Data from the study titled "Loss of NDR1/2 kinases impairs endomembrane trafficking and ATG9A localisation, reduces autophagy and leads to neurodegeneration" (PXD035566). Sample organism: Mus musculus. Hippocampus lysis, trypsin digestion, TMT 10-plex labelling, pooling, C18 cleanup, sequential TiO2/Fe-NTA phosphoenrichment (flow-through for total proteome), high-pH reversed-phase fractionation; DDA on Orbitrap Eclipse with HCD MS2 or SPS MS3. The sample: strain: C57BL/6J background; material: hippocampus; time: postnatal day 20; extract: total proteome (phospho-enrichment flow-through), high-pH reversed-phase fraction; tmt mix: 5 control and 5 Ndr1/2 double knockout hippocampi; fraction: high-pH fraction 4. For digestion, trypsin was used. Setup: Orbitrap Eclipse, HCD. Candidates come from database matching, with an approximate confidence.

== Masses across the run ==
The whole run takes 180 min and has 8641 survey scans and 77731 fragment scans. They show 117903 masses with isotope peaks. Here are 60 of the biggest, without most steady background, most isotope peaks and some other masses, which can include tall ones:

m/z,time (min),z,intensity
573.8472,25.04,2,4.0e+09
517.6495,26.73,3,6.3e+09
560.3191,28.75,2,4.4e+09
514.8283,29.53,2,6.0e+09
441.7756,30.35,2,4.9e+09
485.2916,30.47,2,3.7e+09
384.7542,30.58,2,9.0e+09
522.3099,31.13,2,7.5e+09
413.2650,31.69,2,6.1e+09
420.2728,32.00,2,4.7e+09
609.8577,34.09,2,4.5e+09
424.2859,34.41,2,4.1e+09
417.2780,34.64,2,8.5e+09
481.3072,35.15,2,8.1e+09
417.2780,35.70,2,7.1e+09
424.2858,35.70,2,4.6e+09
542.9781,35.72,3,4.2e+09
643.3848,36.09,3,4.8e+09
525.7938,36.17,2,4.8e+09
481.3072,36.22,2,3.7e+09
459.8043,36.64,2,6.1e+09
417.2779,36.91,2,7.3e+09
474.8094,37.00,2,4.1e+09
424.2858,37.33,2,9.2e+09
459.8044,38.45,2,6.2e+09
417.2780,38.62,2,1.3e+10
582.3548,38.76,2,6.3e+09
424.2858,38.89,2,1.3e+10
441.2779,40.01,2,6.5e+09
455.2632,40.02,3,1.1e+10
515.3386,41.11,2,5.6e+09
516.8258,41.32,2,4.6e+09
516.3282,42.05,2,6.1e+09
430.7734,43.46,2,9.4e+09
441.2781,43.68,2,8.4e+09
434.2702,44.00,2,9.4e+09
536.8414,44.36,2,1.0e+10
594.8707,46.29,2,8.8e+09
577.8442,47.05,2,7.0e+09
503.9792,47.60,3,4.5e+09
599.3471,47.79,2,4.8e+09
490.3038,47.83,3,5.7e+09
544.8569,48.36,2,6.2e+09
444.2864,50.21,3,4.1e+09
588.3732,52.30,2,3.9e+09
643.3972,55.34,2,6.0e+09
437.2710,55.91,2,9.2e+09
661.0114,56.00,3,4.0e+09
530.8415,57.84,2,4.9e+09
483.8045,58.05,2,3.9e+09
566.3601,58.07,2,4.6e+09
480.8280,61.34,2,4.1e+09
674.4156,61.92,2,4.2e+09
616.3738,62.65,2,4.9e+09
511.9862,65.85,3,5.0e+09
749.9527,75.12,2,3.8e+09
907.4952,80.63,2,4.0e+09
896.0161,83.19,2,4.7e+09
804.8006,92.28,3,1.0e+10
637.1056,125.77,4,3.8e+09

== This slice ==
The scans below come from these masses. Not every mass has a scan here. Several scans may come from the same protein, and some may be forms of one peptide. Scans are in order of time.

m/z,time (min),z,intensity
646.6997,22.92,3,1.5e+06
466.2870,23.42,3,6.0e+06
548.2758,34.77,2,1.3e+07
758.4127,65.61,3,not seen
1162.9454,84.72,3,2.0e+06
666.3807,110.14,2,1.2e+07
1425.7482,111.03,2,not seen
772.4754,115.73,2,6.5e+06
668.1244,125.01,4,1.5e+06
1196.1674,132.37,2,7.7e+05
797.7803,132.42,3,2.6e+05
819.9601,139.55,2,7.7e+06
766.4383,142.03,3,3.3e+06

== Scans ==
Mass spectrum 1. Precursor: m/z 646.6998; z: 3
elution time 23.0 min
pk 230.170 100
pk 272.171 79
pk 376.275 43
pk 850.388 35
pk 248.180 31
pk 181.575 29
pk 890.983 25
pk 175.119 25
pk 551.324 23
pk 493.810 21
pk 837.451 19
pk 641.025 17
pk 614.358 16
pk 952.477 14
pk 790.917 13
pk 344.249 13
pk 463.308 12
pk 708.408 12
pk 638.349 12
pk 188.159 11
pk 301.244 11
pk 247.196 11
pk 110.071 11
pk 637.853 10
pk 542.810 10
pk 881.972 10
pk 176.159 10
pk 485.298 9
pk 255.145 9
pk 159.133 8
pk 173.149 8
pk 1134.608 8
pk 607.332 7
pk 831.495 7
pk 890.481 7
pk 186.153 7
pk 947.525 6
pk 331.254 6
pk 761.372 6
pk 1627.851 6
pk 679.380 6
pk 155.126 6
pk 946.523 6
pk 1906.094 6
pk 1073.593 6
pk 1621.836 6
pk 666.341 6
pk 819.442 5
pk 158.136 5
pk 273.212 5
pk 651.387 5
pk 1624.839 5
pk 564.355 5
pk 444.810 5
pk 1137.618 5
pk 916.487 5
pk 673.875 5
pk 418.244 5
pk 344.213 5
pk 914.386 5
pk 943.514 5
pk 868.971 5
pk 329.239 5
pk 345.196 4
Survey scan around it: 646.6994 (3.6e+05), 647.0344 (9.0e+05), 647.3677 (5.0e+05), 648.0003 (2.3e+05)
Possible identities:
  [+229.1629]-RK[+229.1629]QDDEGSTSK[+229.1629]	0.99
Ions assigned: 376.275 is y1, 463.308 is y2, 564.355 is y3, 651.387 is y4, 708.408 is y5, 837.451 is y6, 952.477 is y7, 493.810 is b4++, 551.324 is b5++, 819.442 is y6-H2O, 485.298 is b4-NH3++, 542.810 is b5-NH3++, 607.332 is b6-NH3++, 641.025 is precursor-NH3+++, 230.170 is cleaved tag

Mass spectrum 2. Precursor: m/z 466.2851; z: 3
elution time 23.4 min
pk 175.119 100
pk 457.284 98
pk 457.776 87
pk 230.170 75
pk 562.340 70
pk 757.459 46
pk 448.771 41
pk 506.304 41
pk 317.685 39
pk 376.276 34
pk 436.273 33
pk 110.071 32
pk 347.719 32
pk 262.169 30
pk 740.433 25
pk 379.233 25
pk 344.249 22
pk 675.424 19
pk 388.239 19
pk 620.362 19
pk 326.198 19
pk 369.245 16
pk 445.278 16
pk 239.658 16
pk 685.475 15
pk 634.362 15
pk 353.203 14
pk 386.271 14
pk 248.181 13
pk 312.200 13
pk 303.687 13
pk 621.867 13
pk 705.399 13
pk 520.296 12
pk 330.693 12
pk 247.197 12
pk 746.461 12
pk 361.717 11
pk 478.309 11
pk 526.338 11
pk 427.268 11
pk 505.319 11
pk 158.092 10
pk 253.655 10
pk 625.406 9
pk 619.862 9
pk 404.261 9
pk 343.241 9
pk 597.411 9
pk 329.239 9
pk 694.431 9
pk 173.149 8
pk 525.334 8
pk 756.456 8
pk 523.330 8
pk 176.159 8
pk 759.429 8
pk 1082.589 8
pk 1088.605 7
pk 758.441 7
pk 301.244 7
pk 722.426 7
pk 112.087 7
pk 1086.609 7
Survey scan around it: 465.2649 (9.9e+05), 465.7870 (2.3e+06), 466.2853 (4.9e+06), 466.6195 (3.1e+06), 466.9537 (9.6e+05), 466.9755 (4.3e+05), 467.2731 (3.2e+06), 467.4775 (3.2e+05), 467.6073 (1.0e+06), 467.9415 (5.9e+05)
Possible identities:
  [+229.1629]-RHQAIGEK[+229.1629]	0.99
Ions assigned: 376.276 is y1, 505.319 is y2, 562.340 is y3, 675.424 is y4, 746.461 is y5, 386.271 is b1, 523.330 is b2, 262.169 is b2++, 326.198 is b3++, 722.426 is b4, 361.717 is b4++, 506.304 is b2-NH3, 253.655 is b2-NH3++, 634.362 is b3-NH3, 317.685 is b3-NH3++, 705.399 is b4-NH3, 353.203 is b4-NH3++, 694.431 is a4, 110.071 is Imm-H, 112.087 is Imm-R-NH3, 230.170 is cleaved tag

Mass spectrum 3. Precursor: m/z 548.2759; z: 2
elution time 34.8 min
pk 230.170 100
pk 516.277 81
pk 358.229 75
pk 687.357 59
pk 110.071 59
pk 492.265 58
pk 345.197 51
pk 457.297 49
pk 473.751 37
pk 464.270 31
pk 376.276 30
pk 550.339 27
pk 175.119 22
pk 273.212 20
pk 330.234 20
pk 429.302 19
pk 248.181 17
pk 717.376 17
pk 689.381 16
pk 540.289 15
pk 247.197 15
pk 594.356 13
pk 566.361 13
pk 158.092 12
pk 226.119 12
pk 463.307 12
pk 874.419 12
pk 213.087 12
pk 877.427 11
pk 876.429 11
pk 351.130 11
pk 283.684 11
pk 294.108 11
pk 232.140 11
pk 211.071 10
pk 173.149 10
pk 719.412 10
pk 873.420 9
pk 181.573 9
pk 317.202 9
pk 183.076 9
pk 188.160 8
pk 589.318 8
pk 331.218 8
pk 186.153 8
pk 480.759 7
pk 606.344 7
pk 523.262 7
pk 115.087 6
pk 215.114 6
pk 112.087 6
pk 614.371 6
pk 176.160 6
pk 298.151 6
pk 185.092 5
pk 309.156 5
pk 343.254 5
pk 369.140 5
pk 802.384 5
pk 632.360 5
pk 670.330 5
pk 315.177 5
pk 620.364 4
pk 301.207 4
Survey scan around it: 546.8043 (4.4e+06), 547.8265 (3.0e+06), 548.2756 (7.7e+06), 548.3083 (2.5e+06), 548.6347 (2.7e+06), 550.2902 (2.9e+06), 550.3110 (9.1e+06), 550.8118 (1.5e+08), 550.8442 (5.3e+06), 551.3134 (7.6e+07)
Possible identities:
  [+229.1629]-DFPQM[+15.9949]GR	0.98
Ions assigned: 175.119 is y1, 232.140 is y2, 345.197 is b1, 492.265 is b2, 589.318 is b3, 717.376 is b4, 158.092 is y1-NH3, 215.114 is y2-NH3, 315.177 is y3-CH4SO, 540.289 is y5-CH4SO, 687.357 is y6-CH4SO, 317.202 is a1, 464.270 is a2, 689.381 is a4, 516.277 is precursor-CH4SO++, 112.087 is Imm-R-NH3, 230.170 is cleaved tag

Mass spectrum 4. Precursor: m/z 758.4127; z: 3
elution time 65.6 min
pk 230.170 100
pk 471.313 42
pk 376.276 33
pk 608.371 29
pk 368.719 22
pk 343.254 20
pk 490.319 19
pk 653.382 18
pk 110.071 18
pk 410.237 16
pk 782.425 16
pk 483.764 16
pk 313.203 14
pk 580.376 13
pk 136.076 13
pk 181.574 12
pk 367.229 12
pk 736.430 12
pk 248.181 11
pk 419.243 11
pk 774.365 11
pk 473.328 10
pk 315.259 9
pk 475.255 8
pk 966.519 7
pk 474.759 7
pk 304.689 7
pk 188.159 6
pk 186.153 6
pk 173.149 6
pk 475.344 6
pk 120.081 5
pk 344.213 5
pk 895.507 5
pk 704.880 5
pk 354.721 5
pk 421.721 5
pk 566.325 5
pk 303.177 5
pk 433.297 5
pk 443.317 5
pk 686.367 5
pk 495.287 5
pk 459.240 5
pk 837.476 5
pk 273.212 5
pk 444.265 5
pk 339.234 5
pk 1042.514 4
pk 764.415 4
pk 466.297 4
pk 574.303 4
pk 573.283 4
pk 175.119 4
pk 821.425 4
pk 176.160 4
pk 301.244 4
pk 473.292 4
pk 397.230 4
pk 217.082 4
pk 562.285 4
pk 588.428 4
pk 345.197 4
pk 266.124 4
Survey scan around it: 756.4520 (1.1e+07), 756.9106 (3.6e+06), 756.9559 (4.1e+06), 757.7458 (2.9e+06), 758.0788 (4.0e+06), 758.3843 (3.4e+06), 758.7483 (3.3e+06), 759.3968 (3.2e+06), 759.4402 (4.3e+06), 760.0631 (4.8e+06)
Possible identities:
  [+229.1629]-LQHQTELGNQLEYNK[+229.1629]	0.99
Ions assigned: 376.276 is y1, 490.319 is y2, 653.382 is y3, 782.425 is y4, 895.507 is y5, 343.254 is b1, 471.313 is b2, 608.371 is b3, 304.689 is b3++, 736.430 is b4, 368.719 is b4++, 837.476 is b5, 419.243 is b5++, 966.519 is b6, 483.764 is b6++, 473.292 is y2-NH3, 764.415 is y4-H2O, 410.237 is b5-H2O++, 474.759 is b6-H2O++, 475.255 is b6-NH3++, 315.259 is a1, 443.317 is a2, 580.376 is a3, 266.124 is internal QH, 110.071 is Imm-H, 136.076 is Imm-Y, 230.170 is cleaved tag

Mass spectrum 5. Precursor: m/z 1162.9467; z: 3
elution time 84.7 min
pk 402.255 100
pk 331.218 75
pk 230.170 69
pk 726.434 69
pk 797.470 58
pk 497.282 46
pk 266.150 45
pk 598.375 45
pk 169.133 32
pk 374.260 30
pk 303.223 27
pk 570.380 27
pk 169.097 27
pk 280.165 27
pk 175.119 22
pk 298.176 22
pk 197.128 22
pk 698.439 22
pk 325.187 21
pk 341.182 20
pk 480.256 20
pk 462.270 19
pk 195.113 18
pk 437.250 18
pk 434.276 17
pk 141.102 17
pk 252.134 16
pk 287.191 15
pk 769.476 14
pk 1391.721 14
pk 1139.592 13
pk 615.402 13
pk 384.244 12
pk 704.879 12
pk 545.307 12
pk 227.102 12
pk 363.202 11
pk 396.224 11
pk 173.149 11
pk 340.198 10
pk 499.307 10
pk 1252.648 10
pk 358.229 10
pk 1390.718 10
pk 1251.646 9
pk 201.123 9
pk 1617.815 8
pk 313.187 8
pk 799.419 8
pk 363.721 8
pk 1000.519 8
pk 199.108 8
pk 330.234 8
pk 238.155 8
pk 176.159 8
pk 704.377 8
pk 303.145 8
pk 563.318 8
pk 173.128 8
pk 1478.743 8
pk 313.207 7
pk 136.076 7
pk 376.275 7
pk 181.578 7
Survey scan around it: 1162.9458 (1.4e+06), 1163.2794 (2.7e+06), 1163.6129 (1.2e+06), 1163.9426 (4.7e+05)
Possible identities:
  [+229.1629]-TAPVQAPPAPVTVTETPEPAM[+15.9949]PSGVYRPPGAR	0.90
Ions assigned: 175.119 is y1, 497.282 is y5, 331.218 is b1, 402.255 is b2, 499.307 is b3, 598.375 is b4, 726.434 is b5, 797.470 is b6, 480.256 is y5-NH3, 799.419 is y7-NH3, 1139.592 is y11-NH3, 384.244 is b2-H2O, 303.223 is a1, 374.260 is a2, 570.380 is a4, 698.439 is a5, 769.476 is a6, 141.102 is internal AP-CO, 169.097 is internal AP, 169.133 is internal PV-CO, 173.128 is internal VT-CO, 195.113 is internal PP, 197.128 is internal PV, 199.108 is internal TP, 201.123 is internal VT, 227.102 is internal PE, 252.134 is internal PPG, 266.150 is internal APP, 280.165 is internal PVT-H2O, 298.176 is internal PVT, 325.187 is internal PVQ, 341.182 is internal PSGV, 363.202 is internal PPAP, 396.224 is internal APVQ, 462.270 is internal PPAPV, 563.318 is internal PPAPVT, 136.076 is Imm-Y, 230.170 is cleaved tag

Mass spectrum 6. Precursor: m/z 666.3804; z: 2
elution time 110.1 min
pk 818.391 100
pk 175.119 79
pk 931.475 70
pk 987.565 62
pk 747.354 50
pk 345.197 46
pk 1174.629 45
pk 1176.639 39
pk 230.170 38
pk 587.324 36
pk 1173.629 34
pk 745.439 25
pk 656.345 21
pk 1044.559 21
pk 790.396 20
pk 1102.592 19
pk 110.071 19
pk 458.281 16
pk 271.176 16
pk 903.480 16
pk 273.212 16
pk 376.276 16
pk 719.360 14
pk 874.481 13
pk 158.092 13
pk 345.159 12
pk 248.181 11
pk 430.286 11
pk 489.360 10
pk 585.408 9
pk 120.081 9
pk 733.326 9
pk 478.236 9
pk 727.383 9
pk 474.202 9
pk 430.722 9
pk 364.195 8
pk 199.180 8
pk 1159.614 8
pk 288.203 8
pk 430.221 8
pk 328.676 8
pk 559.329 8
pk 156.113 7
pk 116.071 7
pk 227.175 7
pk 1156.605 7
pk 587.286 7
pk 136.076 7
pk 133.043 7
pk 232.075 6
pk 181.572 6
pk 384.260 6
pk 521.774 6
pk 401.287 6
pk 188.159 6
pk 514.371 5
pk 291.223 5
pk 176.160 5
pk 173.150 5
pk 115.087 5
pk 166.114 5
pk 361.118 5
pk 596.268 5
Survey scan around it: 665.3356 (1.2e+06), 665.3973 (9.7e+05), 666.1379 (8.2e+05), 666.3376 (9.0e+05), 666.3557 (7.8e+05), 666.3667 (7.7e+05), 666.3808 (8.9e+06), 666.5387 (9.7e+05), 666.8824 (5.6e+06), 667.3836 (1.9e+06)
Possible identities:
  [+229.1629]-DLEC[+57.0215]ALLLR	0.99
Ions assigned: 175.119 is y1, 288.203 is y2, 401.287 is y3, 514.371 is y4, 585.408 is y5, 745.439 is y6, 874.481 is y7, 987.565 is y8, 345.197 is b1, 458.281 is b2, 587.324 is b3, 747.354 is b4, 818.391 is b5, 931.475 is b6, 1044.559 is b7, 158.092 is y1-NH3, 271.176 is y2-NH3, 384.260 is y3-NH3, 430.286 is a2, 559.329 is a3, 719.360 is a4, 790.396 is a5, 903.480 is a6, 199.180 is internal LL-CO, 227.175 is internal LL, 232.075 is internal C[+57.0215]A, 345.159 is internal C[+57.0215]AL, 361.118 is internal EC[+57.0215]A, 474.202 is internal LEC[+57.0215]A, 133.043 is Imm-C(cam), 230.170 is cleaved tag

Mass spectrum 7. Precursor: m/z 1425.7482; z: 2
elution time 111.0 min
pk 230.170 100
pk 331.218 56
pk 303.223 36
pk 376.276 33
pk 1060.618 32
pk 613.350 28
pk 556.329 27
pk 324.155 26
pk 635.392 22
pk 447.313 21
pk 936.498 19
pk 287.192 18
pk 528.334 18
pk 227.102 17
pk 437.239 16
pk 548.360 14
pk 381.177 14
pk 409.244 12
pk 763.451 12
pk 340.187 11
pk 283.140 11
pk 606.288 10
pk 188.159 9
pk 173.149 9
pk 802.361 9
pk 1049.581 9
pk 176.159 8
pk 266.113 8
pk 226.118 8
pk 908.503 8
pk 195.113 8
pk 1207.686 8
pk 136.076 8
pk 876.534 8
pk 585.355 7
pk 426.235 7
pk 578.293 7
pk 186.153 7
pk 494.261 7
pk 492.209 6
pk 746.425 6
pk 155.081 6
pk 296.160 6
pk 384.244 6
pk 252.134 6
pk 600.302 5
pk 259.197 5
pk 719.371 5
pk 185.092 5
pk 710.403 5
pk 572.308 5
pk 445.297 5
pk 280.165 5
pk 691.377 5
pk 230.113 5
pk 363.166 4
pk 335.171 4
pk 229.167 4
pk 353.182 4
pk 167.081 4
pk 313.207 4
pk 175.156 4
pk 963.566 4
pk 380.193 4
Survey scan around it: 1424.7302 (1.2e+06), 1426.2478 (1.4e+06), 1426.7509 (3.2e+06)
Possible identities:
  [+229.1629]-TPQGPPEIYSDTQFPSLQSTAK[+229.1629]	0.99
Ions assigned: 376.276 is y1, 447.313 is y2, 548.360 is y3, 635.392 is y4, 763.451 is y5, 876.534 is y6, 963.566 is y7, 1060.618 is y8, 1207.686 is y9, 331.218 is b1, 556.329 is b3, 613.350 is b4, 710.403 is b5, 936.498 is b7, 1049.581 is b8, 746.425 is y5-NH3, 303.223 is a1, 528.334 is a3, 585.355 is a4, 908.503 is a7, 155.081 is internal GP, 167.081 is internal PS-H2O, 185.092 is internal PS, 195.113 is internal PP, 226.118 is internal PQ, 227.102 is internal PE, 230.113 is internal TQ, 252.134 is internal GPP, 283.140 is internal PQG, 324.155 is internal PPE, 340.187 is internal PEI, 380.193 is internal PQGP, 381.177 is internal GPPE, 426.235 is internal PSLQ, 437.239 is internal PPEI, 492.209 is internal DTQF, 600.302 is internal PPEIY, 606.288 is internal PQGPPE, 136.076 is Imm-Y, 230.170 is cleaved tag

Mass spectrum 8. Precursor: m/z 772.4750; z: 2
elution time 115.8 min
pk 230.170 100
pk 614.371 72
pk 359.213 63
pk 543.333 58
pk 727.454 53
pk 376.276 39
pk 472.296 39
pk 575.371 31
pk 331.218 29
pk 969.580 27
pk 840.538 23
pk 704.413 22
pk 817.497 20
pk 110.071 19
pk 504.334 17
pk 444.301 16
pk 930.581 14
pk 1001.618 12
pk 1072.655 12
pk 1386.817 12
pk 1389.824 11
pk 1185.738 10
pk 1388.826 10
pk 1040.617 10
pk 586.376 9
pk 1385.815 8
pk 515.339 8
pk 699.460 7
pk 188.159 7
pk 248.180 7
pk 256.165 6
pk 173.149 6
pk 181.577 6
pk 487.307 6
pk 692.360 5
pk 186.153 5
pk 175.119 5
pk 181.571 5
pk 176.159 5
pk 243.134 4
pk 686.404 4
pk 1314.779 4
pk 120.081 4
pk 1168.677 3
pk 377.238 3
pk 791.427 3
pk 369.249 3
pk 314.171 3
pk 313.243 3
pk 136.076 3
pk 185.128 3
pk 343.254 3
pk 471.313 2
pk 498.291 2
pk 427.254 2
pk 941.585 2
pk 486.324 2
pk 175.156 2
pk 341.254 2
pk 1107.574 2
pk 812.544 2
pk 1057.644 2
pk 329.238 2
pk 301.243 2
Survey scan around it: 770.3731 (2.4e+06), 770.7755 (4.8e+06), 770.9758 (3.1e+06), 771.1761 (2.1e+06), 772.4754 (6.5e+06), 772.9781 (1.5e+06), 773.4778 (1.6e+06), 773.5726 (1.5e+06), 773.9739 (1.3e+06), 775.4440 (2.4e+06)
Possible identities:
  [+229.1629]-ELAALLEAQK[+229.1629]	0.99
Ions assigned: 376.276 is y1, 504.334 is y2, 575.371 is y3, 704.413 is y4, 817.497 is y5, 930.581 is y6, 1001.618 is y7, 1072.655 is y8, 1185.738 is y9, 359.213 is b1, 472.296 is b2, 543.333 is b3, 614.371 is b4, 727.454 is b5, 840.538 is b6, 969.580 is b7, 1040.617 is b8, 1168.677 is b9, 486.324 is y2-H2O, 487.307 is y2-NH3, 686.404 is y4-H2O, 331.218 is a1, 444.301 is a2, 515.339 is a3, 586.376 is a4, 699.460 is a5, 812.544 is a6, 941.585 is a7, 185.128 is internal LA, 243.134 is internal LE, 256.165 is internal LAA, 314.171 is internal LEA, 369.249 is internal LAAL, 427.254 is internal ALLE, 230.170 is cleaved tag

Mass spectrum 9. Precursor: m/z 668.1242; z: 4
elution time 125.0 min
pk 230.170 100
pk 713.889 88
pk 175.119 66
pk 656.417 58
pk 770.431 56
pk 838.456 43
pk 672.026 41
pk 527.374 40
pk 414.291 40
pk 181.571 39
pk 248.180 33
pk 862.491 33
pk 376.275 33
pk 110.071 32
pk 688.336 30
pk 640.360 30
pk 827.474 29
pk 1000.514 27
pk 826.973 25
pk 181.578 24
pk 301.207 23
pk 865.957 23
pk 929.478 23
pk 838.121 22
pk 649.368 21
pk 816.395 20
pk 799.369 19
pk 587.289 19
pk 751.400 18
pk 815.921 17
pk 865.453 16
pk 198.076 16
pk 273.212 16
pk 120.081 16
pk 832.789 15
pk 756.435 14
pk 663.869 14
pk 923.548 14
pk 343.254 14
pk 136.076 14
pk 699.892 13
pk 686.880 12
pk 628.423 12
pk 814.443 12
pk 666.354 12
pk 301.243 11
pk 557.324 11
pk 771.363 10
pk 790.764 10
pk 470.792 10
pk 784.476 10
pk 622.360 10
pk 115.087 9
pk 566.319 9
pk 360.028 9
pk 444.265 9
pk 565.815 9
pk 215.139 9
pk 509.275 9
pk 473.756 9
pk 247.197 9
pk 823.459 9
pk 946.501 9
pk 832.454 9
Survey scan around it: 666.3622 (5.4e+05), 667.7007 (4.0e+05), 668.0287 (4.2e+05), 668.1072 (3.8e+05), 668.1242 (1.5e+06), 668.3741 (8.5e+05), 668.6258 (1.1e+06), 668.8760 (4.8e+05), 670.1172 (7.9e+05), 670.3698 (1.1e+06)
Possible identities:
  [+229.1629]-ALLEQRVEEELLALQTGRSER	0.99
Ions assigned: 175.119 is y1, 946.501 is y8, 473.756 is y8++, 509.275 is y9++, 565.815 is y10++, 622.360 is y11++, 686.880 is y12++, 751.400 is y13++, 815.921 is y14++, 865.453 is y15++, 672.026 is y17+++, 301.207 is b1, 414.291 is b2, 527.374 is b3, 656.417 is b4, 784.476 is b5, 470.792 is b6++, 649.368 is b9++, 713.889 is b10++, 770.431 is b11++, 826.973 is b12++, 862.491 is b13++, 832.454 is b20+++, 587.289 is y5-NH3, 688.336 is y6-NH3, 816.395 is y7-NH3, 929.478 is y8-NH3, 1000.514 is y9-NH3, 923.548 is b6-NH3, 640.360 is b9-H2O++, 273.212 is a1, 628.423 is a4, 663.869 is precursor-NH3++++, 230.170 is cleaved tag, 566.319 is y10++ 13C, 827.474 is b12++ 13C, 832.789 is b20+++ 13C, 865.957 is y15++ 13C

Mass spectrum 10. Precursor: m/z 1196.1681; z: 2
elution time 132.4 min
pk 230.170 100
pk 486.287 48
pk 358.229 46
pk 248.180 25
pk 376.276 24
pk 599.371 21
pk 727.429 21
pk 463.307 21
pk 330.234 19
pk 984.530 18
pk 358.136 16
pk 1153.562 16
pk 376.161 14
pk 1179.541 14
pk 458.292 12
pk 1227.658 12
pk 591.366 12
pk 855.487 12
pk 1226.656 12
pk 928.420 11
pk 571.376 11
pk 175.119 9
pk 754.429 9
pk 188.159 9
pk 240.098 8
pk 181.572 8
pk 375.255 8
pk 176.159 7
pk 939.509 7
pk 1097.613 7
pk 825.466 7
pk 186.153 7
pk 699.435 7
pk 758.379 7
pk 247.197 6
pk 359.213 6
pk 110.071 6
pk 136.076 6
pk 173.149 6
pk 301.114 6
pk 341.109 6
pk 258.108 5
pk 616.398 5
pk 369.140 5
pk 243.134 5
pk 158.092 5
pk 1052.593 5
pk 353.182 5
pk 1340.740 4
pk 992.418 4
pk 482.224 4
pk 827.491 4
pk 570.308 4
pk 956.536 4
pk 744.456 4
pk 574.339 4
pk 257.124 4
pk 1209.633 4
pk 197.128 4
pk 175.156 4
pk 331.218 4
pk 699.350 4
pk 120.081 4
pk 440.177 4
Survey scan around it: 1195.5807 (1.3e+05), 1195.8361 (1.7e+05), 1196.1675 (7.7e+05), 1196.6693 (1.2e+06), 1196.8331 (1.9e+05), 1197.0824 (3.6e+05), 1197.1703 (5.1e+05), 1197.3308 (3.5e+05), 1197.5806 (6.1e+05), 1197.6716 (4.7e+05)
Possible identities:
  [+229.1629]-QQLQQELELLNAYQSK[+229.1629]	0.99
Ions assigned: 376.276 is y1, 463.307 is y2, 591.366 is y3, 754.429 is y4, 825.466 is y5, 939.509 is y6, 1052.593 is y7, 358.229 is b1, 486.287 is b2, 599.371 is b3, 727.429 is b4, 855.487 is b5, 984.530 is b6, 1097.613 is b7, 1226.656 is b8, 574.339 is y3-NH3, 1209.633 is b8-NH3, 330.234 is a1, 458.292 is a2, 571.376 is a3, 699.435 is a4, 827.491 is a5, 956.536 is a6, 240.098 is internal QE-H2O, 243.134 is internal EL, 257.124 is internal QQ, 258.108 is internal QE, 136.076 is Imm-Y, 230.170 is cleaved tag, 1227.658 is b8 13C

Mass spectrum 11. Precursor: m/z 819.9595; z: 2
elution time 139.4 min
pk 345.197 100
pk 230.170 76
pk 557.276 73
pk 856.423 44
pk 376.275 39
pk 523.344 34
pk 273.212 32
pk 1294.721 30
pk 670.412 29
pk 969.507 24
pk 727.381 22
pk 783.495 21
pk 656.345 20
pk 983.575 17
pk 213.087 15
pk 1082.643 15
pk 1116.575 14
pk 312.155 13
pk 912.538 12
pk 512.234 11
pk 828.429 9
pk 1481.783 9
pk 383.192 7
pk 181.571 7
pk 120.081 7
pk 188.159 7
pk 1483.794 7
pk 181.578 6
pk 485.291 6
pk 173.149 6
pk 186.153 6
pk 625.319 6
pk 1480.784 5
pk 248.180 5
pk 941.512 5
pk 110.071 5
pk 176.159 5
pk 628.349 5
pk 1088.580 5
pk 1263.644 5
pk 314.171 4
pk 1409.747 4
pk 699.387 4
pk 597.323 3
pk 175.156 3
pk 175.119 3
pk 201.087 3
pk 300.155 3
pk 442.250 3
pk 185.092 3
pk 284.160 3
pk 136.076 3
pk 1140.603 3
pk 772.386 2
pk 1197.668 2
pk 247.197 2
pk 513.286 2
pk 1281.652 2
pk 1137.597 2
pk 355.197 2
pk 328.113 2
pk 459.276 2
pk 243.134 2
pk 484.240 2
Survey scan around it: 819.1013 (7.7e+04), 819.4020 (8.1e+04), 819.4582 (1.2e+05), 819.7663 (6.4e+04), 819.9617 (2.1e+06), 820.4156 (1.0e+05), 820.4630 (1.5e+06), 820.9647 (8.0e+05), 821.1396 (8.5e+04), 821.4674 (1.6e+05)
Possible identities:
  [+229.1629]-DPDVAELFFK[+229.1629]	0.99
Ions assigned: 376.275 is y1, 523.344 is y2, 670.412 is y3, 783.495 is y4, 912.538 is y5, 983.575 is y6, 1082.643 is y7, 1197.668 is y8, 1294.721 is y9, 345.197 is b1, 442.250 is b2, 557.276 is b3, 656.345 is b4, 727.381 is b5, 856.423 is b6, 969.507 is b7, 1116.575 is b8, 1263.644 is b9, 628.349 is a4, 699.387 is a5, 828.429 is a6, 941.512 is a7, 1088.580 is a8, 185.092 is internal PD-CO, 201.087 is internal AE, 213.087 is internal PD, 243.134 is internal EL, 300.155 is internal VAE, 312.155 is internal PDV, 314.171 is internal AEL, 383.192 is internal PDVA, 512.234 is internal PDVAE, 625.319 is internal PDVAEL, 120.081 is Imm-F, 230.170 is cleaved tag

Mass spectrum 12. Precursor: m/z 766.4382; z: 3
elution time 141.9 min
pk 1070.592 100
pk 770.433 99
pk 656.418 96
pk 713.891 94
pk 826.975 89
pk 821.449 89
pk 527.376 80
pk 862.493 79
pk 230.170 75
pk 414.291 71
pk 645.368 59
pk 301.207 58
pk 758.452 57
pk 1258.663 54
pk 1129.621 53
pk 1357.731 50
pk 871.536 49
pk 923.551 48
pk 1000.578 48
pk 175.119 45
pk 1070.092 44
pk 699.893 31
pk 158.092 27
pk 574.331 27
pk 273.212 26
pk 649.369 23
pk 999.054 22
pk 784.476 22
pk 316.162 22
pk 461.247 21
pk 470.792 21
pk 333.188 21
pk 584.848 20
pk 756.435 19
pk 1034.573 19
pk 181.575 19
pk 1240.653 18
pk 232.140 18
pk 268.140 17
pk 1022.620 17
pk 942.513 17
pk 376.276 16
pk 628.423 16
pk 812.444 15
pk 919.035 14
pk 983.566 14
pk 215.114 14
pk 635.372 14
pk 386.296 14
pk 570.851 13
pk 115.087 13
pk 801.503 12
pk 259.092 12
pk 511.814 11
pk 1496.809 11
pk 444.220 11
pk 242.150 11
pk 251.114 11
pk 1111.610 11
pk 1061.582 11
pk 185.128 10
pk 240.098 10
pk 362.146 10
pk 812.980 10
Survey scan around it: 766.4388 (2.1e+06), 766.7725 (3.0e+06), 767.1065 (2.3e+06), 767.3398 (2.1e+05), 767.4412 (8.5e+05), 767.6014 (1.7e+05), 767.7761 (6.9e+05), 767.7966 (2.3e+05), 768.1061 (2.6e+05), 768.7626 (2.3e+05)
Against scan 9, the neutral mass is about 372.17 Da lighter. Recurring here: that scan's b5, b6++, b9++, b10++, b11++, b12++, b13++ and y1. Shifted by that mass: scan 9's y8 to 574.331 (y5 here).
Possible identities:
  [+229.1629]-ALLEQRVEEELLALQTGR	0.99
Ions assigned: 175.119 is y1, 232.140 is y2, 333.188 is y3, 461.247 is y4, 574.331 is y5, 645.368 is y6, 758.452 is y7, 871.536 is y8, 1000.578 is y9, 1129.621 is y10, 1258.663 is y11, 1357.731 is y12, 821.449 is y14++, 942.513 is y16++, 999.054 is y17++, 301.207 is b1, 414.291 is b2, 527.376 is b3, 656.418 is b4, 784.476 is b5, 470.792 is b6++, 584.848 is b8++, 649.369 is b9++, 713.891 is b10++, 770.433 is b11++, 826.975 is b12++, 862.493 is b13++, 919.035 is b14++, 158.092 is y1-NH3, 215.114 is y2-NH3, 316.162 is y3-NH3, 444.220 is y4-NH3, 1111.610 is y10-H2O, 1240.653 is y11-H2O, 1496.809 is y13-NH3, 812.444 is y14-H2O++, 923.551 is b6-NH3, 1022.620 is b7-NH3, 511.814 is b7-NH3++, 273.212 is a1, 386.296 is a2, 628.423 is a4, 185.128 is internal LA, 242.150 is internal LQ, 259.092 is internal EE, 230.170 is cleaved tag

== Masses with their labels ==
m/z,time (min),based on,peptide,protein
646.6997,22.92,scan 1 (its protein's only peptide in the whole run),[+229.1629]-RK[+229.1629]QDDEGSTSK[+229.1629],Xrcc6 (rests on one peptide)
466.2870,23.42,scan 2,[+229.1629]-RHQAIGEK[+229.1629],Taok2 (or a close relative)
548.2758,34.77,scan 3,[+229.1629]-DFPQM[+15.9949]GR,Gspt1 (or a close relative)
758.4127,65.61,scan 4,[+229.1629]-LQHQTELGNQLEYNK[+229.1629],Taok2 (or a close relative)
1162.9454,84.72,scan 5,[+229.1629]-TAPVQAPPAPVTVTETPEPAM[+15.9949]PSGVYRPPGAR,Cdv3
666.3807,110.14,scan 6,[+229.1629]-DLEC[+57.0215]ALLLR,Taok2 (or a close relative)
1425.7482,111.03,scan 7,[+229.1629]-TPQGPPEIYSDTQFPSLQSTAK[+229.1629],Cdv3
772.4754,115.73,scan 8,[+229.1629]-ELAALLEAQK[+229.1629],Taok2 (or a close relative)
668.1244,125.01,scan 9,[+229.1629]-ALLEQRVEEELLALQTGRSER,Taok2 (or a close relative)
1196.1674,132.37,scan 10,[+229.1629]-QQLQQELELLNAYQSK[+229.1629],Taok2 (or a close relative)
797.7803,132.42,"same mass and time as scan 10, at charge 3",[+229.1629]-QQLQQELELLNAYQSK[+229.1629],Taok2 (or a close relative)
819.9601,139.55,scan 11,[+229.1629]-DPDVAELFFK[+229.1629],Taok2 (or a close relative)
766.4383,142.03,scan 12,[+229.1629]-ALLEQRVEEELLALQTGR,Taok2 (or a close relative)

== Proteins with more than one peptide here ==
- Scans 2, 4, 6, 8, 9, 10, 11 and 12: 8 peptides of Isoform 2 of Serine/threonine-protein kinase TAO2 (Taok2, Q6ZQ29-2). These scans cover residues 12-21, 552-559, 582-591, 681-689, 715-729, 838-853 and 878-898 of its 1055 residues. Each could also come from a close relative.
- Scans 5 and 7: 2 peptides of Protein CDV3 (Cdv3, Q4VAA2). These scans cover residues 167-198 and 205-226 of its 281 residues.